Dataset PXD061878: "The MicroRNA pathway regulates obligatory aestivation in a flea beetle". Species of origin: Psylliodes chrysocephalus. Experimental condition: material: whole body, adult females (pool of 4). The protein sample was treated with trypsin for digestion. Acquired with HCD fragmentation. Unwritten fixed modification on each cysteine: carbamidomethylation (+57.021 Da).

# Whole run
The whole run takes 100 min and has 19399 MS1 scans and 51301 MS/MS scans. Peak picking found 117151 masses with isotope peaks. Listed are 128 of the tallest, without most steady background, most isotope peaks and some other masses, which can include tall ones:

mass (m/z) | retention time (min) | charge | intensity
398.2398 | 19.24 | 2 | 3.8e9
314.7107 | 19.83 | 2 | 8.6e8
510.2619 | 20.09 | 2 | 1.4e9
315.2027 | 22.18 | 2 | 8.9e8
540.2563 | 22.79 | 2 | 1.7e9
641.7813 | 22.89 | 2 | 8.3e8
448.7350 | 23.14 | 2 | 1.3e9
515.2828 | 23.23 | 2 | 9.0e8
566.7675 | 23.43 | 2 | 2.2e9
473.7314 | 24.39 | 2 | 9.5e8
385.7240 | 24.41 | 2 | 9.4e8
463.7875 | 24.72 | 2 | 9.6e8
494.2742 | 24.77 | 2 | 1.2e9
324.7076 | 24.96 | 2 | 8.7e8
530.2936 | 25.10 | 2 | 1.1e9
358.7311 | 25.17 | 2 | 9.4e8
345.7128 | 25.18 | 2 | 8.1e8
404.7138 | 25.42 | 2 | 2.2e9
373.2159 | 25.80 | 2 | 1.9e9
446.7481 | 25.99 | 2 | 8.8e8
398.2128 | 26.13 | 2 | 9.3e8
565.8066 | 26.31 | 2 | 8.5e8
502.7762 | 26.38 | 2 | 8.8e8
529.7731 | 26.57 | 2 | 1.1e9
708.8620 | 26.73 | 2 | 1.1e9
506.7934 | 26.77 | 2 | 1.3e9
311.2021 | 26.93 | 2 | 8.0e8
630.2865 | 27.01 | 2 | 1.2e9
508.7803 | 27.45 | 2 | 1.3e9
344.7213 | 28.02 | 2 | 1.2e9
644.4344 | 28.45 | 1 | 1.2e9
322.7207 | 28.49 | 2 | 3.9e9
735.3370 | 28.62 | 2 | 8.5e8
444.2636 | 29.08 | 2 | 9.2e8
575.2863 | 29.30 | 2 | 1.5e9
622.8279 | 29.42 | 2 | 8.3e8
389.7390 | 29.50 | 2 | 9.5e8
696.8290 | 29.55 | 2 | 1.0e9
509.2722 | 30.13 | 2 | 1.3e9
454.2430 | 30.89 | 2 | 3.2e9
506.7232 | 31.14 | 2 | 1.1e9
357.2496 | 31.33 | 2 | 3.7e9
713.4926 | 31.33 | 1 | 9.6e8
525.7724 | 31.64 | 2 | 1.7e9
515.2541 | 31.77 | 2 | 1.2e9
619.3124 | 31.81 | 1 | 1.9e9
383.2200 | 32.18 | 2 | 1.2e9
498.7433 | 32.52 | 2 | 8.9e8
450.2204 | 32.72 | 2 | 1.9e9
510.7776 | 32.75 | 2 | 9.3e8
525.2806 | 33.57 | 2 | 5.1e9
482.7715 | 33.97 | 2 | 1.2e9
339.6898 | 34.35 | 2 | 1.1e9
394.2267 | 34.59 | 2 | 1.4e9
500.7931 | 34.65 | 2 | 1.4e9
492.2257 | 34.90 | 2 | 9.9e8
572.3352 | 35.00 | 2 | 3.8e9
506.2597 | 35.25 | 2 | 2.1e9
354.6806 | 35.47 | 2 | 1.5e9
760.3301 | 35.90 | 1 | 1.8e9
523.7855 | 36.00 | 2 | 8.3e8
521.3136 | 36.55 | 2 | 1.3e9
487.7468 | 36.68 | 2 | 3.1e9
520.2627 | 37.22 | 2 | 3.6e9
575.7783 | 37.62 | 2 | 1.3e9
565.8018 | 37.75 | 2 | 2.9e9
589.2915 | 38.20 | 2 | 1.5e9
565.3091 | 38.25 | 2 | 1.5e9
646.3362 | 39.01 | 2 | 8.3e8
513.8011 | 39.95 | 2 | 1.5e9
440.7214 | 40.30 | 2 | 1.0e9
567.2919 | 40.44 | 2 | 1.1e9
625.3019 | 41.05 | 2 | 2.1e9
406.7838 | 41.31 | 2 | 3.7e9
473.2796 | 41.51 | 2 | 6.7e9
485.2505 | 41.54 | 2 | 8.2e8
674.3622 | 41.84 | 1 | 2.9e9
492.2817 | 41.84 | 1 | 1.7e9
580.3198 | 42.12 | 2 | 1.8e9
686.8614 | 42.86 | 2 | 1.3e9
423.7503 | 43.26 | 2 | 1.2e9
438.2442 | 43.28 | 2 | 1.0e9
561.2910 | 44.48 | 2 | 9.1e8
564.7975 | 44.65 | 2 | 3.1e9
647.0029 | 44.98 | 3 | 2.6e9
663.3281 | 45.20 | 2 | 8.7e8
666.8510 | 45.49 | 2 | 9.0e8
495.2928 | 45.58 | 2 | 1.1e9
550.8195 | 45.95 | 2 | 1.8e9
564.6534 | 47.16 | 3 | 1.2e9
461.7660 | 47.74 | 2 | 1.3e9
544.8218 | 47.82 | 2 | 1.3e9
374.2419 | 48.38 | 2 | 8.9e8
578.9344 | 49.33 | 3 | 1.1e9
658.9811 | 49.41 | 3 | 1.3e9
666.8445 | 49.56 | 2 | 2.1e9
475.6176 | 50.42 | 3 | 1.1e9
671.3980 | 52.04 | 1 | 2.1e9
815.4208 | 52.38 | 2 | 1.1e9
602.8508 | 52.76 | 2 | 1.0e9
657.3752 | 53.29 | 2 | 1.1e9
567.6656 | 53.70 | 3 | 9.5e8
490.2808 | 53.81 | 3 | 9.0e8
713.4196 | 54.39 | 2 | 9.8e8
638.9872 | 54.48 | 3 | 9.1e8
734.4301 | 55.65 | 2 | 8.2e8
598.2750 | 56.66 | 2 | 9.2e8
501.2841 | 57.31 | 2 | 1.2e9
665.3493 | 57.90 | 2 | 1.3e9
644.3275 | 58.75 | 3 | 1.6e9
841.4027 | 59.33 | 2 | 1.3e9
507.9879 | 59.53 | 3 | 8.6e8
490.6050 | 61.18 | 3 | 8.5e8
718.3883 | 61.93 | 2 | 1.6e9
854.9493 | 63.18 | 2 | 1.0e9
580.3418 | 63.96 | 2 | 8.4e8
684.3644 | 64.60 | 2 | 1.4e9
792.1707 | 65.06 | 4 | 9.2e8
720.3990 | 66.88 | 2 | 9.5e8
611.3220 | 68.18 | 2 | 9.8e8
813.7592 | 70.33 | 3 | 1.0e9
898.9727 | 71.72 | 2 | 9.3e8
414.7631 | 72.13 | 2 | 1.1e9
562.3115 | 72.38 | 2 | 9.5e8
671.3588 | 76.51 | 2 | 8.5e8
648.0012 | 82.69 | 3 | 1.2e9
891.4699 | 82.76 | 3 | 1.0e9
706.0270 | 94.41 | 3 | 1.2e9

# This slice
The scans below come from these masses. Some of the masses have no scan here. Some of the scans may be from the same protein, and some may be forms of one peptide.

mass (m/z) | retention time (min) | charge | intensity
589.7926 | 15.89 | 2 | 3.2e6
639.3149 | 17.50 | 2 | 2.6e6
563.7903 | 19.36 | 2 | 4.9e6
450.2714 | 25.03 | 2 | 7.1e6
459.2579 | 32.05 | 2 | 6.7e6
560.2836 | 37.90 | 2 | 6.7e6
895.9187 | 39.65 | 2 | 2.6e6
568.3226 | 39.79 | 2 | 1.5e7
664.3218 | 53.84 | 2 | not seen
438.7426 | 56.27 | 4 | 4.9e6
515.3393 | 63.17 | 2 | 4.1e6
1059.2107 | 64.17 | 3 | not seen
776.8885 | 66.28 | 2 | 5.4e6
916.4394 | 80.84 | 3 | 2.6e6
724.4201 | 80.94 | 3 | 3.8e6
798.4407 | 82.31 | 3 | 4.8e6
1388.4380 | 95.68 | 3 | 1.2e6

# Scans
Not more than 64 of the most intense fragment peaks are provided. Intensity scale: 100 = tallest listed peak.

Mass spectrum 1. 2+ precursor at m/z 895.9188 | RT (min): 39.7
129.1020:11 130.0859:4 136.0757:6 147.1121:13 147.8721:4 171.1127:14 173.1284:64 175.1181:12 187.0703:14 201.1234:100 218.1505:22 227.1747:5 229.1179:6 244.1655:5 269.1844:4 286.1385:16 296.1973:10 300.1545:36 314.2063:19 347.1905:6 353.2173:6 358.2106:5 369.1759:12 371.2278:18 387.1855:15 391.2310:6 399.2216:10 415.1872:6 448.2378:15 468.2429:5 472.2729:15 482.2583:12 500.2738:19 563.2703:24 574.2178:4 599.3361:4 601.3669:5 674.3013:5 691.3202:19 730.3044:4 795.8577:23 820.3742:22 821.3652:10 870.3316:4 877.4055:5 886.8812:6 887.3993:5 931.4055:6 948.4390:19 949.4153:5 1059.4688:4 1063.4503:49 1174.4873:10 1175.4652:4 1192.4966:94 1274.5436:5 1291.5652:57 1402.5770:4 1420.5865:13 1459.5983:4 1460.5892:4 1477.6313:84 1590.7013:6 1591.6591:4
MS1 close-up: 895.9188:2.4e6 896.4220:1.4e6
Best match: SLIGEVEDQEQDTEAK
Conf.: confident
Annotated peaks: 147.1121 [y1], 218.1505 [y2], 347.1905 [y3], 448.2378 [y4], 563.2703 [y5], 691.3202 [y6], 820.3742 [y7], 948.4390 [y8], 1063.4503 [y9], 1192.4966 [y10], 1291.5652 [y11], 1420.5865 [y12], 1477.6313 [y13], 1590.7013 [y14], 795.8577 [y14++], 201.1234 [b2], 314.2063 [b3], 371.2278 [b4], 500.2738 [b5], 599.3361 [b6], 129.1020 [y1-H2O], 130.0859 [y1-NH3], 674.3013 [y6-NH3], 931.4055 [y8-NH3], 1174.4873 [y10-H2O], 1175.4652 [y10-NH3], 1274.5436 [y11-NH3], 1402.5770 [y12-H2O], 1459.5983 [y13-H2O], 1460.5892 [y13-NH3], 730.3044 [y13-H2O++], 296.1973 [b3-H2O], 353.2173 [b4-H2O], 482.2583 [b5-H2O], 173.1284 [a2], 472.2729 [a5], 887.3993 [p-NH3++], 171.1127 [internal IG], 187.0703 [internal GE], 227.1747 [internal LI], 229.1179 [internal EV], 286.1385 [internal GEV], 300.1545 [internal IGE], 399.2216 [internal IGEV]

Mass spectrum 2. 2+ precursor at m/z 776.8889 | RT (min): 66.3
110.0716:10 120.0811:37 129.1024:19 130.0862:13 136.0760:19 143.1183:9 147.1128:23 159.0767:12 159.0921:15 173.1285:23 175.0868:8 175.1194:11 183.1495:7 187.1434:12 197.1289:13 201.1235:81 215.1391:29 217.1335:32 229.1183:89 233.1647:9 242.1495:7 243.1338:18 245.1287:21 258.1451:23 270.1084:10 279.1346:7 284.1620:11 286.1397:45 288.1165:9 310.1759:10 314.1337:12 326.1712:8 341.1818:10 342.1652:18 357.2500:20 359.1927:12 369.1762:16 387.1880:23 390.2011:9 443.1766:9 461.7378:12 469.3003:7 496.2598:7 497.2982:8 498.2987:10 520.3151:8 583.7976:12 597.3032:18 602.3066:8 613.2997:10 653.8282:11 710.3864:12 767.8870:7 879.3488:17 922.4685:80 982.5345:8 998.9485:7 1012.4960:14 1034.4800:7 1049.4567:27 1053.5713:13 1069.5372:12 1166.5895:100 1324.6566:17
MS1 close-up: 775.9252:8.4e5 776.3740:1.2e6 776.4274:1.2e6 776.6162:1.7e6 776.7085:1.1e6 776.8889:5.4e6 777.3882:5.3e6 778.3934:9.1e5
Best match: VEGTPFPDITWYK
Conf.: confident
Annotated peaks: 147.1128 [y1], 310.1759 [y2], 496.2598 [y3], 597.3032 [y4], 710.3864 [y5], 922.4685 [y7], 461.7378 [y7++], 1069.5372 [y8], 1166.5895 [y9], 583.7976 [y9++], 1324.6566 [y11], 229.1183 [b2], 286.1397 [b3], 387.1880 [b4], 129.1024 [y1-H2O], 130.0862 [y1-NH3], 653.8282 [y11-H2O++], 369.1762 [b4-H2O], 613.2997 [b6-H2O], 201.1235 [a2], 258.1451 [a3], 359.1927 [a4], 767.8870 [p-H2O++], 159.0767 [internal GT], 187.1434 [internal IT-CO], 197.1289 [internal IT-H2O], 215.1391 [internal IT], 217.1335 [internal PF-CO], 245.1287 [internal PF], 270.1084 [internal EGT-H2O], 288.1165 [internal EGT], 326.1712 [internal PDI], 120.0811 [imm. F], 136.0760 [imm. Y], 159.0921 [imm. W]

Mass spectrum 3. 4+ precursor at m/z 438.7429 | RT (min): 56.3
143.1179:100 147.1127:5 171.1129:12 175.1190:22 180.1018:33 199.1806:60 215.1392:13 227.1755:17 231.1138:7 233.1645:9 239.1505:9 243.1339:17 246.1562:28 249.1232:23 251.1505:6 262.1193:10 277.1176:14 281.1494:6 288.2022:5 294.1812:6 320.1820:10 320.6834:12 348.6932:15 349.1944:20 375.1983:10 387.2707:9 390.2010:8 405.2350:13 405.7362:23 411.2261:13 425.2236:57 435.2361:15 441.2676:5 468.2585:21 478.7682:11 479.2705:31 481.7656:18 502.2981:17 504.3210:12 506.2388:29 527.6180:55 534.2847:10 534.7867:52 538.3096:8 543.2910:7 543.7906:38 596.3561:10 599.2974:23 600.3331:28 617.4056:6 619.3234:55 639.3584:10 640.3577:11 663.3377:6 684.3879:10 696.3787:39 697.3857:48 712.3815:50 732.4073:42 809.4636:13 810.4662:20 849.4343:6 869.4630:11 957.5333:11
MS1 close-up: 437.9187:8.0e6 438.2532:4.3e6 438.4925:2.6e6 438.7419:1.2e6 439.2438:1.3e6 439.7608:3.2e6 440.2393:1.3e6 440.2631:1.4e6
Best match: GIVRPDMIHLLMEAR via the M+1 peak
Conf.: confident
Annotated peaks: 175.1190 [y1], 246.1562 [y2], 375.1983 [y3], 506.2388 [y4], 619.3234 [y5], 732.4073 [y6], 869.4630 [y7], 435.2361 [y7++], 663.3377 [y11++], 527.6180 [y13+++], 171.1129 [b2], 143.1179 [a2], 468.2585 [internal VRPD]

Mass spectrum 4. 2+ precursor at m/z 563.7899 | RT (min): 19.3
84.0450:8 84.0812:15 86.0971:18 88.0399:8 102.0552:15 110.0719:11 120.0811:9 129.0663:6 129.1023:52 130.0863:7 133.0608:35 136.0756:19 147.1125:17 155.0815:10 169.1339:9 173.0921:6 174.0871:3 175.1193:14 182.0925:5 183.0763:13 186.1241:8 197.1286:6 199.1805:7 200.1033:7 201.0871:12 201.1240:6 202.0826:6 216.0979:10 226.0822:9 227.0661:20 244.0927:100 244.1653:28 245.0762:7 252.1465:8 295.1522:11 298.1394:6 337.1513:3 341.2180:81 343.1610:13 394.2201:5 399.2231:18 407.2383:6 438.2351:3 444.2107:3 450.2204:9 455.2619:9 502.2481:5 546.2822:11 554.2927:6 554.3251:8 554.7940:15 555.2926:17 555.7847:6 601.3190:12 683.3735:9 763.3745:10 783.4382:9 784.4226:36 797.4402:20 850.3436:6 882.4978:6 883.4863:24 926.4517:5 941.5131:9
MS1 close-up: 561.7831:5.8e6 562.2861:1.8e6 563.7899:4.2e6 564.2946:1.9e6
Best match: EAEPVVEEPK
Conf.: leaning
Annotated peaks: 147.1125 [y1], 244.1653 [y2], 502.2481 [y4], 601.3190 [y5], 797.4402 [y7], 399.2231 [y7++], 201.0871 [b2], 129.1023 [y1-H2O], 130.0863 [y1-NH3], 183.0763 [b2-H2O], 102.0552 [a1], 173.0921 [a2], 84.0450 [imm. E-H2O], 84.0812 [imm. K-NH3]

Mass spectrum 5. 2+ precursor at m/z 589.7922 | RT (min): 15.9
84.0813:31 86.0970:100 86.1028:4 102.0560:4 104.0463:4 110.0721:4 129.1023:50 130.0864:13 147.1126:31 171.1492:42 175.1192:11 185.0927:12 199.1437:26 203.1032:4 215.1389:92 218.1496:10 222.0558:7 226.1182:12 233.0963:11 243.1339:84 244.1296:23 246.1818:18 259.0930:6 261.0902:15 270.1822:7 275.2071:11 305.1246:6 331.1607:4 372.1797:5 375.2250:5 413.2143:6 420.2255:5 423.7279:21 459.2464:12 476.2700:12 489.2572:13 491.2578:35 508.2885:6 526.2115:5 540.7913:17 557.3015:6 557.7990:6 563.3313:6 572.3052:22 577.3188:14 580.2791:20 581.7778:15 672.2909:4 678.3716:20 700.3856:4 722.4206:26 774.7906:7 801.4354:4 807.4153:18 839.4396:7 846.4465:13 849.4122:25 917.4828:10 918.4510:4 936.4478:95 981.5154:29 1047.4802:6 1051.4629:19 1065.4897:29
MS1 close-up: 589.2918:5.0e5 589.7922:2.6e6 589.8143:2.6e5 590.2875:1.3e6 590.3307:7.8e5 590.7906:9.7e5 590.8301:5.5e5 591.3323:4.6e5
Best match: IEEETTTEVK
Conf.: confident
Annotated peaks: 147.1126 [y1], 246.1818 [y2], 375.2250 [y3], 476.2700 [y4], 577.3188 [y5], 678.3716 [y6], 807.4153 [y7], 936.4478 [y8], 1065.4897 [y9], 243.1339 [b2], 372.1797 [b3], 129.1023 [y1-H2O], 130.0864 [y1-NH3], 459.2464 [y4-NH3], 918.4510 [y8-H2O], 1047.4802 [y9-H2O], 215.1389 [a2], 185.0927 [internal TT-H2O], 203.1032 [internal TT], 259.0930 [internal EE], 84.0813 [imm. K-NH3], 86.0970 [imm. L/I], 102.0560 [imm. E]

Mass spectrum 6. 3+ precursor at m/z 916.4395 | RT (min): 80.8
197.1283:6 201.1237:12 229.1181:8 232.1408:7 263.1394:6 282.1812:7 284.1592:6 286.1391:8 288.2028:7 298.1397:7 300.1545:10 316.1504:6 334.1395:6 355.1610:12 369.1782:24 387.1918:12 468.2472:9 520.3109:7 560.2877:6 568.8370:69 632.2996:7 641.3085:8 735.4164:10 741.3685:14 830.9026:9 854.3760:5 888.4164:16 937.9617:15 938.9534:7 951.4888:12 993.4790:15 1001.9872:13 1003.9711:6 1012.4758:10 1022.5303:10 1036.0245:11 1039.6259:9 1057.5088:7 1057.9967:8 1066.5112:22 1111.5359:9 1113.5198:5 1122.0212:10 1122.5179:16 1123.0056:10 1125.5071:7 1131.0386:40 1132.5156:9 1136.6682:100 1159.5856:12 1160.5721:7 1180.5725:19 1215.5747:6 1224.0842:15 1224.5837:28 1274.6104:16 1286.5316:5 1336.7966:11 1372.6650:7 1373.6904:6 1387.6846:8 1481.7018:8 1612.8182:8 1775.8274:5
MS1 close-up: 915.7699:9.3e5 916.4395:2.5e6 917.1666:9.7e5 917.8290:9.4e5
Best match: ADLSVEEQVDCLIDHATDYNLLGR via the M+1 peak
Conf.: confident
Annotated peaks: 232.1408 [y2], 735.4164 [y6], 951.4888 [y8], 1022.5303 [y9], 1159.5856 [y10], 1274.6104 [y11], 1387.6846 [y12], 830.9026 [y14++], 1775.8274 [y15], 888.4164 [y15++], 937.9617 [y16++], 1001.9872 [y17++], 1066.5112 [y18++], 1131.0386 [y19++], 1180.5725 [y20++], 1224.0842 [y21++], 300.1545 [b3], 387.1918 [b4], 993.4790 [y17-NH3++], 1057.5088 [y18-H2O++], 1057.9967 [y18-NH3++], 1122.0212 [y19-H2O++], 1122.5179 [y19-NH3++], 1215.5747 [y21-NH3++], 369.1782 [b4-H2O], 468.2472 [b5-H2O], 854.3760 [b8-H2O], 201.1237 [internal LS], 229.1181 [internal DL], 298.1397 [internal DLS-H2O], 316.1504 [internal DLS], 1224.5837 [y21++ M+1]

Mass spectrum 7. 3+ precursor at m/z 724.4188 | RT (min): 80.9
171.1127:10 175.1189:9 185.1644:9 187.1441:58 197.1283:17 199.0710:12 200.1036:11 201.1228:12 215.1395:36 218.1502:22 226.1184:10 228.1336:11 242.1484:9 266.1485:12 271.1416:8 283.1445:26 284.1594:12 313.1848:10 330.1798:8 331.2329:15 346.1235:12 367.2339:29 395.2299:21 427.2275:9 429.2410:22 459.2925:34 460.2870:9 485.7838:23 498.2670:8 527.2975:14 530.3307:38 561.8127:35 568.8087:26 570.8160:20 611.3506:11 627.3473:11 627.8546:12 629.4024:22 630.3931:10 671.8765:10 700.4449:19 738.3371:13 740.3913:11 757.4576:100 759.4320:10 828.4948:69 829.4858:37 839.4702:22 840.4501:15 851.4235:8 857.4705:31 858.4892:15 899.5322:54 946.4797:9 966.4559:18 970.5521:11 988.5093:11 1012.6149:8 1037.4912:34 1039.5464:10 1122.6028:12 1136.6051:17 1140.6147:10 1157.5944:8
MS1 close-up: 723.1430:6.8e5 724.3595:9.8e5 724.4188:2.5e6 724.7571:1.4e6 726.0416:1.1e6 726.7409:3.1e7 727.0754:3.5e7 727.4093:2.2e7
Best match: TLSNTQLVITSLAAGAVAGALAK via the M+1 peak
Conf.: confident
Annotated peaks: 218.1502 [y2], 331.2329 [y3], 459.2925 [y5], 530.3307 [y6], 629.4024 [y7], 757.4576 [y9], 828.4948 [y10], 899.5322 [y11], 1012.6149 [y12], 215.1395 [b2], 857.4705 [b8], 970.5521 [b9], 201.1228 [y2-NH3], 197.1283 [b2-H2O], 284.1594 [b3-H2O], 740.3913 [b7-H2O], 839.4702 [b8-H2O], 840.4501 [b8-NH3], 187.1441 [a2], 171.1127 [internal AV], 200.1036 [internal AAG], 228.1336 [internal GAV], 242.1484 [internal QL], 271.1416 [internal AAGA], 313.1848 [internal LAAG]

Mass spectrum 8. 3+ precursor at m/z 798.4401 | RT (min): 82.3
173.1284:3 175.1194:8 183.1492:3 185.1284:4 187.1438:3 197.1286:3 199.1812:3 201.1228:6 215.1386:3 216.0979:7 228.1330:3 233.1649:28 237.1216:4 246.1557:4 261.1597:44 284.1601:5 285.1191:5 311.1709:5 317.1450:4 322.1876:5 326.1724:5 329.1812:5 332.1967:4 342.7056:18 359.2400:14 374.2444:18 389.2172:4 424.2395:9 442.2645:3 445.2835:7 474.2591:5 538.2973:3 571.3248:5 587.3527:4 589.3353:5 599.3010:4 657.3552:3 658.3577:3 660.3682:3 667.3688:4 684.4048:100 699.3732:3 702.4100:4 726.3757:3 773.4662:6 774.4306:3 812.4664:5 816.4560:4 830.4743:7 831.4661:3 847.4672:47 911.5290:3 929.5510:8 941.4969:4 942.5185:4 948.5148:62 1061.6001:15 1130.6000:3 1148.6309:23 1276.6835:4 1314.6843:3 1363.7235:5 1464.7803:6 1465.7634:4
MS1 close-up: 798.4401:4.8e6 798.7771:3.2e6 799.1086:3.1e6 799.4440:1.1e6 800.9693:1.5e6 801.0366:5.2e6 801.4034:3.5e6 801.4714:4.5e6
Best match: LFLAGSLAGVTSQSLTYPLDLAR
Conf.: confident
Annotated peaks: 175.1194 [y1], 246.1557 [y2], 359.2400 [y3], 587.3527 [y5], 684.4048 [y6], 342.7056 [y6++], 847.4672 [y7], 424.2395 [y7++], 948.5148 [y8], 1061.6001 [y9], 1148.6309 [y10], 1276.6835 [y11], 1363.7235 [y12], 1464.7803 [y13], 261.1597 [b2], 374.2444 [b3], 445.2835 [b4], 589.3353 [b6], 830.4743 [b9], 929.5510 [b10], 571.3248 [b6-H2O], 812.4664 [b9-H2O], 911.5290 [b10-H2O], 233.1649 [a2], 173.1284 [internal SL-CO], 185.1284 [internal LA], 187.1438 [internal LT-CO], 197.1286 [internal LT-H2O], 201.1228 [internal SL], 215.1386 [internal LT], 216.0979 [internal SQ], 228.1330 [internal AGV], 311.1709 [internal QSL-H2O], 317.1450 [internal TSQ], 326.1724 [internal PLD], 329.1812 [internal QSL], 332.1967 [internal FLA], 389.2172 [internal FLAG]

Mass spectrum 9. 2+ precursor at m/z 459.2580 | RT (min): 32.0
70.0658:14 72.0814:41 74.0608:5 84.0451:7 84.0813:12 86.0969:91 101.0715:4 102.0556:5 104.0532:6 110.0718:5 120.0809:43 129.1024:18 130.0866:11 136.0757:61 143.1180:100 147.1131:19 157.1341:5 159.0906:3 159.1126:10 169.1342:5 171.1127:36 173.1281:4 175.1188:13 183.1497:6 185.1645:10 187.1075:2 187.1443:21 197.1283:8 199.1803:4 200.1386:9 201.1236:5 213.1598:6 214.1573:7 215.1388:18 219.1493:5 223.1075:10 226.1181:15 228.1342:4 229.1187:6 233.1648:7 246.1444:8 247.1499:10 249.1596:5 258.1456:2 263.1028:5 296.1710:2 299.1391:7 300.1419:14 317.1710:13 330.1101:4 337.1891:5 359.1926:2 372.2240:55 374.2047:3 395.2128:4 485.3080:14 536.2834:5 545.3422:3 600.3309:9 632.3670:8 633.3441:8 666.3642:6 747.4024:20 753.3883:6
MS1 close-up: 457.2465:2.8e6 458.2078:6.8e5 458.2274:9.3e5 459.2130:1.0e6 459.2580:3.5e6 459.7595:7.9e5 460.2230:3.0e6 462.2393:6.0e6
Best match: AVFDIPQK
Conf.: confident
Annotated peaks: 147.1131 [y1], 372.2240 [y3], 485.3080 [y4], 600.3309 [y5], 747.4024 [y6], 374.2047 [y6++], 171.1127 [b2], 129.1024 [y1-H2O], 130.0866 [y1-NH3], 258.1456 [y2-NH3], 753.3883 [b7-H2O], 143.1180 [a2], 201.1236 [internal DI-CO], 226.1181 [internal PQ], 229.1187 [internal DI], 263.1028 [internal FD], 70.0658 [imm. P], 72.0814 [imm. V], 84.0451 [imm. Q-NH3], 84.0813 [imm. K-NH3], 86.0969 [imm. L/I], 101.0715 [imm. Q], 120.0809 [imm. F]

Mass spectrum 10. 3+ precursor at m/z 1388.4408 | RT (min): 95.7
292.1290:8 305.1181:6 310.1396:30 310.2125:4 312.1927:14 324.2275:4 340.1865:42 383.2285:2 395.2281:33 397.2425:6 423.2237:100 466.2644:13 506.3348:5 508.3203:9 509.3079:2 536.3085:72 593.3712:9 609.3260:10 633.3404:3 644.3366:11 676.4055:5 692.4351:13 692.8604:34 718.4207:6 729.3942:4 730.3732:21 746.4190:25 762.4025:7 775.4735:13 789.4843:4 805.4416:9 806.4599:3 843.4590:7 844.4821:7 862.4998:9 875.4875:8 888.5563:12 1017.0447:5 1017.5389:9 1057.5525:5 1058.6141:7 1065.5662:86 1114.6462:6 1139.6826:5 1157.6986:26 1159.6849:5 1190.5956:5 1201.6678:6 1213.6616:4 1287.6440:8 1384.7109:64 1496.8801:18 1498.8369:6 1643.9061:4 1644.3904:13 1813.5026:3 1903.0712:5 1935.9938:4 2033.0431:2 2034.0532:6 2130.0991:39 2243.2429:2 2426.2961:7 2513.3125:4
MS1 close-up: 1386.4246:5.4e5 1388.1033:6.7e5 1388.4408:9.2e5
Best match: unknown

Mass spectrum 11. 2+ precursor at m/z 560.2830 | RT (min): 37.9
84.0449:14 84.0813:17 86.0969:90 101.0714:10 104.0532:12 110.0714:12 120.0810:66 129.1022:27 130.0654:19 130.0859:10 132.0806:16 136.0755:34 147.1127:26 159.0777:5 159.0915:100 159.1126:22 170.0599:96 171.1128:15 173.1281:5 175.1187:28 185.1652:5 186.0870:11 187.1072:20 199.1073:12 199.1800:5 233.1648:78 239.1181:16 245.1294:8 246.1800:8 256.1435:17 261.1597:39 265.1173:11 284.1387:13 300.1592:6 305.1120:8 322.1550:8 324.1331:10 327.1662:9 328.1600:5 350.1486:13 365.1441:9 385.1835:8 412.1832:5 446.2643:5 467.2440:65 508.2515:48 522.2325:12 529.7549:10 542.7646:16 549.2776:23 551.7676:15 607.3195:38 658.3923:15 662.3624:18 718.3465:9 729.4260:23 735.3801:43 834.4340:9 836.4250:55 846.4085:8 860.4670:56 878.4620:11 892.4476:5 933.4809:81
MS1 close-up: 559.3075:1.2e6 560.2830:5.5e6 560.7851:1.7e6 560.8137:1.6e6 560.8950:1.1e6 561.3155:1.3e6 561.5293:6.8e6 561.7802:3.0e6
Best match: WPTQVGFER
Conf.: confident
Annotated peaks: 175.1187 [y1], 508.2515 [y4], 607.3195 [y5], 735.3801 [y6], 836.4250 [y7], 933.4809 [y8], 467.2440 [y8++], 284.1387 [b2], 385.1835 [b3], 718.3465 [y6-NH3], 256.1435 [a2], 551.7676 [p-NH3++], 327.1662 [internal PTQ], 84.0449 [imm. E-H2O], 101.0714 [imm. Q], 120.0810 [imm. F], 159.0915 [imm. W]

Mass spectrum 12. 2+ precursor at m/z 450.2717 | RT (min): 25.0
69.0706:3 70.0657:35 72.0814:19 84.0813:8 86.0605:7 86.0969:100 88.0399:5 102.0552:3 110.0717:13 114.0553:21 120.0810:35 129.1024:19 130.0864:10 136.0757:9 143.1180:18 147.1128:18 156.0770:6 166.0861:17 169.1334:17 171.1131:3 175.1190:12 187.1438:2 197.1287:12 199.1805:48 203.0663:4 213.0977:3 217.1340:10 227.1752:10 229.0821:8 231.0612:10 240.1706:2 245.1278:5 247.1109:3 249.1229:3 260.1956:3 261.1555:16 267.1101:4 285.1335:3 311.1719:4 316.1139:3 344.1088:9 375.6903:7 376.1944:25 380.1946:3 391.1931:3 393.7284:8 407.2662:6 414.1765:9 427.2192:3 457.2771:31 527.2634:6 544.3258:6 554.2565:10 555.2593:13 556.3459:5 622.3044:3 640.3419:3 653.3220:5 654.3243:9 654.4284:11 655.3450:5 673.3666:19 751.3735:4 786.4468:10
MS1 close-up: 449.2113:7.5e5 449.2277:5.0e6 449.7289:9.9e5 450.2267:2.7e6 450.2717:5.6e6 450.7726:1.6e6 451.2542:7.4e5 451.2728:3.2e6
Best match: LLEHFIK
Conf.: leaning
Alternatives: LIEHFLK - doubtful; LLEHFLK - doubtful
Annotated peaks for the first candidate: 147.1128 [y1], 260.1956 [y2], 407.2662 [y3], 544.3258 [y4], 673.3666 [y5], 786.4468 [y6], 393.7284 [y6++], 227.1752 [b2], 640.3419 [b5], 129.1024 [y1-H2O], 130.0864 [y1-NH3], 655.3450 [y5-H2O], 199.1805 [a2], 380.1946 [internal LEH], 414.1765 [internal EHF], 527.2634 [internal LEHF], 84.0813 [imm. K-NH3], 86.0969 [imm. L/I], 102.0552 [imm. E], 110.0717 [imm. H], 120.0810 [imm. F]

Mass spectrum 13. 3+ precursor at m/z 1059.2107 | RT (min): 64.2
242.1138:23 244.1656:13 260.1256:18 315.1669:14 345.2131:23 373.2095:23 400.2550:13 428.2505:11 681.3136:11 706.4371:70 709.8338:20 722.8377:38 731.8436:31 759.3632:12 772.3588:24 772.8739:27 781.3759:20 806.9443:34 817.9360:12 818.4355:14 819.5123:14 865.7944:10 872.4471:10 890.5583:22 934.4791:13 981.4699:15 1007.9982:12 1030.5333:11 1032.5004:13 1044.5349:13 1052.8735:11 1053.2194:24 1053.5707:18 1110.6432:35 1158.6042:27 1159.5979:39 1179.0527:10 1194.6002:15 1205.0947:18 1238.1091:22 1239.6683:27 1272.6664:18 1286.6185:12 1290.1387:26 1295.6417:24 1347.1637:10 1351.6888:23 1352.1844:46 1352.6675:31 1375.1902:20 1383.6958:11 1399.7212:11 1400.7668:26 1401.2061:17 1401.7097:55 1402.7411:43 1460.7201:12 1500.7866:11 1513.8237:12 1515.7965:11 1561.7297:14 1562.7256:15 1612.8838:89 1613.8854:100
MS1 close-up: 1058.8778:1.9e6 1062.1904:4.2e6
Best match: no peptide assigned

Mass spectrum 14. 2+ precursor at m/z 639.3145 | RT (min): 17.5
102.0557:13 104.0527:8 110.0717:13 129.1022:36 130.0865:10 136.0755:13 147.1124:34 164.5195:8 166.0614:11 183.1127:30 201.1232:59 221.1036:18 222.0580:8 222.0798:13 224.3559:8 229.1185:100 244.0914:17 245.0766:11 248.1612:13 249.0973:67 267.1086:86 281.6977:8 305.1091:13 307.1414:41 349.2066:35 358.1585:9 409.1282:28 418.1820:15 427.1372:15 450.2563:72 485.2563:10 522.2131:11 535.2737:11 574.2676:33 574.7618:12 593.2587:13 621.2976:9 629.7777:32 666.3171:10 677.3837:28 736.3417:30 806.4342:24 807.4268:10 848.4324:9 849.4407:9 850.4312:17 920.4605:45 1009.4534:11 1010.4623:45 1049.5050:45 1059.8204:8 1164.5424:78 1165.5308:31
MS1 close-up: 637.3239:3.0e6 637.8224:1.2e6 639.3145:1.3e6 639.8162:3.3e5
Best match: IDENENITTTK
Conf.: confident
Annotated peaks: 147.1124 [y1], 248.1612 [y2], 349.2066 [y3], 450.2563 [y4], 677.3837 [y6], 806.4342 [y7], 920.4605 [y8], 1049.5050 [y9], 1164.5424 [y10], 229.1185 [b2], 358.1585 [b3], 129.1022 [y1-H2O], 130.0865 [y1-NH3], 574.2676 [y10-NH3++], 201.1232 [a2], 244.0914 [internal EN], 245.0766 [internal DE], 102.0557 [imm. E]

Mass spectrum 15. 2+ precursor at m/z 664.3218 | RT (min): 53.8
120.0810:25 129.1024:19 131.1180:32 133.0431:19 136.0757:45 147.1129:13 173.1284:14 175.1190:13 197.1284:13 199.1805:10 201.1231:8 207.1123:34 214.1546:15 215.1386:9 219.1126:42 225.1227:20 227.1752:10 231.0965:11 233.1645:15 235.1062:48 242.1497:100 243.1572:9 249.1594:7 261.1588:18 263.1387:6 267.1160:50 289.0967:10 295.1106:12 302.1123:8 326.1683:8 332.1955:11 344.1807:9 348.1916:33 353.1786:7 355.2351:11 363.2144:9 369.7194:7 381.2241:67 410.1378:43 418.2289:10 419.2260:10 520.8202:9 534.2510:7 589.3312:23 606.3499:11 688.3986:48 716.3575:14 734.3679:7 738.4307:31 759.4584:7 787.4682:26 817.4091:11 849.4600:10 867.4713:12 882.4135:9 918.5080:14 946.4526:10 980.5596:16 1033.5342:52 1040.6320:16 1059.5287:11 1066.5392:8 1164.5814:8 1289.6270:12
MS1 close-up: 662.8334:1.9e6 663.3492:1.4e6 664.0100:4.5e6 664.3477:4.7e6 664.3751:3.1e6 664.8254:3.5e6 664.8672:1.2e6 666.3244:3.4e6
Best match: YMDMVVTEALR
Conf.: confident
Annotated peaks: 175.1190 [y1], 589.3312 [y5], 688.3986 [y6], 787.4682 [y7], 918.5080 [y8], 1033.5342 [y9], 1164.5814 [y10], 295.1106 [b2], 410.1378 [b3], 267.1160 [a2], 136.0757 [imm. Y]
Probable second peptide in the scan: SFIIEPFIPHK (2+, m/z 664.37): 147.1129 [y1], 235.1062 [b2], 348.1916 [b3], 381.2241 [y3], 738.4307 [y6], 867.4713 [y7], 980.5596 [y8]

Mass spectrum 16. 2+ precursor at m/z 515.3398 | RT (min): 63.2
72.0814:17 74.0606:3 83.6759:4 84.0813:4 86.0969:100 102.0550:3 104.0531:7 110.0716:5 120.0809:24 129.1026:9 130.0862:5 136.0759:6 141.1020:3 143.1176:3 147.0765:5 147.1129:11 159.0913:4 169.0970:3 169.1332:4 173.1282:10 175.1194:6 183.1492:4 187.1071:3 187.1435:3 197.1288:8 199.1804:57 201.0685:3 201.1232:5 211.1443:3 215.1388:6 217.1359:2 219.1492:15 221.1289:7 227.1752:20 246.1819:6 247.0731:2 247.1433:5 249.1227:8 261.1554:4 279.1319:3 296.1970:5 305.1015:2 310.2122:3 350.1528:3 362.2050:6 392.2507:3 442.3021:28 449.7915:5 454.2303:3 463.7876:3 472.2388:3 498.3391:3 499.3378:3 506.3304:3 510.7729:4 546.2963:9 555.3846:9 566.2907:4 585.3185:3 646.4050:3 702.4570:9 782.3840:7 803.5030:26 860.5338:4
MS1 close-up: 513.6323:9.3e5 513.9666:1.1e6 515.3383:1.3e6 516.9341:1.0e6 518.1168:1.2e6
Best match: LLTFLPVVK
Conf.: confident
Annotated peaks: 147.1129 [y1], 246.1819 [y2], 442.3021 [y4], 555.3846 [y5], 702.4570 [y6], 803.5030 [y7], 227.1752 [b2], 129.1026 [y1-H2O], 130.0862 [y1-NH3], 449.7915 [y8-H2O++], 310.2122 [b3-H2O], 199.1804 [a2], 506.3304 [p-H2O++], 169.1332 [internal PV-CO], 183.1492 [internal LP-CO], 187.1435 [internal LT-CO], 197.1288 [internal PV], 211.1443 [internal LP], 215.1388 [internal LT], 221.1289 [internal TF-CO], 249.1227 [internal TF], 296.1970 [internal PVV], 362.2050 [internal LTF], 72.0814 [imm. V], 74.0606 [imm. T], 84.0813 [imm. K-NH3], 86.0969 [imm. L/I], 120.0809 [imm. F]

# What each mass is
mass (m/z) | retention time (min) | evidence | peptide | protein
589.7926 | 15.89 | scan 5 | IEEETTTEVK | Titin (A0A9P0D7V0)
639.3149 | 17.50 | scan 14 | IDENENITTTK | Titin (A0A9P0D7V0)
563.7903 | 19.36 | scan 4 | EAEPVVEEPK (uncertain) | Titin (A0A9P0D7V0), if the peptide is right
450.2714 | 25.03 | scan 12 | LLEHFIK (I or L uncertain) | DNA-dependent protein kinase catalytic subunit (A0A9P0CPV5)
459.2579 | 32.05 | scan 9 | AVFDIPQK | Titin (A0A9P0D7V0)
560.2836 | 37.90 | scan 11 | WPTQVGFER | Cytochrome P450 (A0A9P0CLK3)
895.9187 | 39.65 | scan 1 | SLIGEVEDQEQDTEAK | Titin (A0A9P0D7V0)
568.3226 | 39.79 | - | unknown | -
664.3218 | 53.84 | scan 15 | YMDMVVTEALR | Cytochrome P450 (A0A9P0CLK3)
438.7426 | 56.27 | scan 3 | GIVRPDMIHLLMEAR via the M+1 peak | Cytochrome P450 (A0A9P0CLK3)
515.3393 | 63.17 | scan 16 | LLTFLPVVK | DNA-dependent protein kinase catalytic subunit (A0A9P0CPV5)
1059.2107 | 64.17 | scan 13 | unknown | -
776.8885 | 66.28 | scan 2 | VEGTPFPDITWYK | Titin (A0A9P0D7V0)
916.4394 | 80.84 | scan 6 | ADLSVEEQVDCLIDHATDYNLLGR via the M+1 peak | DNA-dependent protein kinase catalytic subunit (A0A9P0CPV5)
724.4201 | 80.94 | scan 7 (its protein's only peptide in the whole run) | TLSNTQLVITSLAAGAVAGALAK via the M+1 peak | Mitochondrial coenzyme A transporter SLC25A42 (A0A9P0CZF1) (rests on one peptide)
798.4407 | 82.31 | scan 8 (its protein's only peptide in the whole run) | LFLAGSLAGVTSQSLTYPLDLAR | Mitochondrial coenzyme A transporter SLC25A42 (A0A9P0CZF1) (rests on one peptide)
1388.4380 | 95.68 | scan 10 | unknown | -

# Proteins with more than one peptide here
- Scans 1, 2, 5, 9 and 14: 5 peptides of Titin (PSYICH_LOCUS13790, A0A9P0D7V0). These scans cover residues 189-199, 650-665, 853-862, 1712-1719 and 2036-2048 of its 3948 residues. Scan 4 may belong here too.
- Scans 3, 11 and 15: 3 peptides of Cytochrome P450 (PSYICH_LOCUS5087, A0A9P0CLK3). These scans cover residues 262-276, 372-382 and 384-392 of its 523 residues.
- Scans 6, 12 and 16: 3 peptides of DNA-dependent protein kinase catalytic subunit (PSYICH_LOCUS6934, A0A9P0CPV5). These scans cover residues 1613-1621, 2038-2044 and 3776-3799 of its 3808 residues.
- Scans 7 and 8: 2 peptides of Mitochondrial coenzyme A transporter SLC25A42 (PSYICH_LOCUS8827, A0A9P0CZF1). These scans cover residues 17-39 and 122-144 of its 315 residues.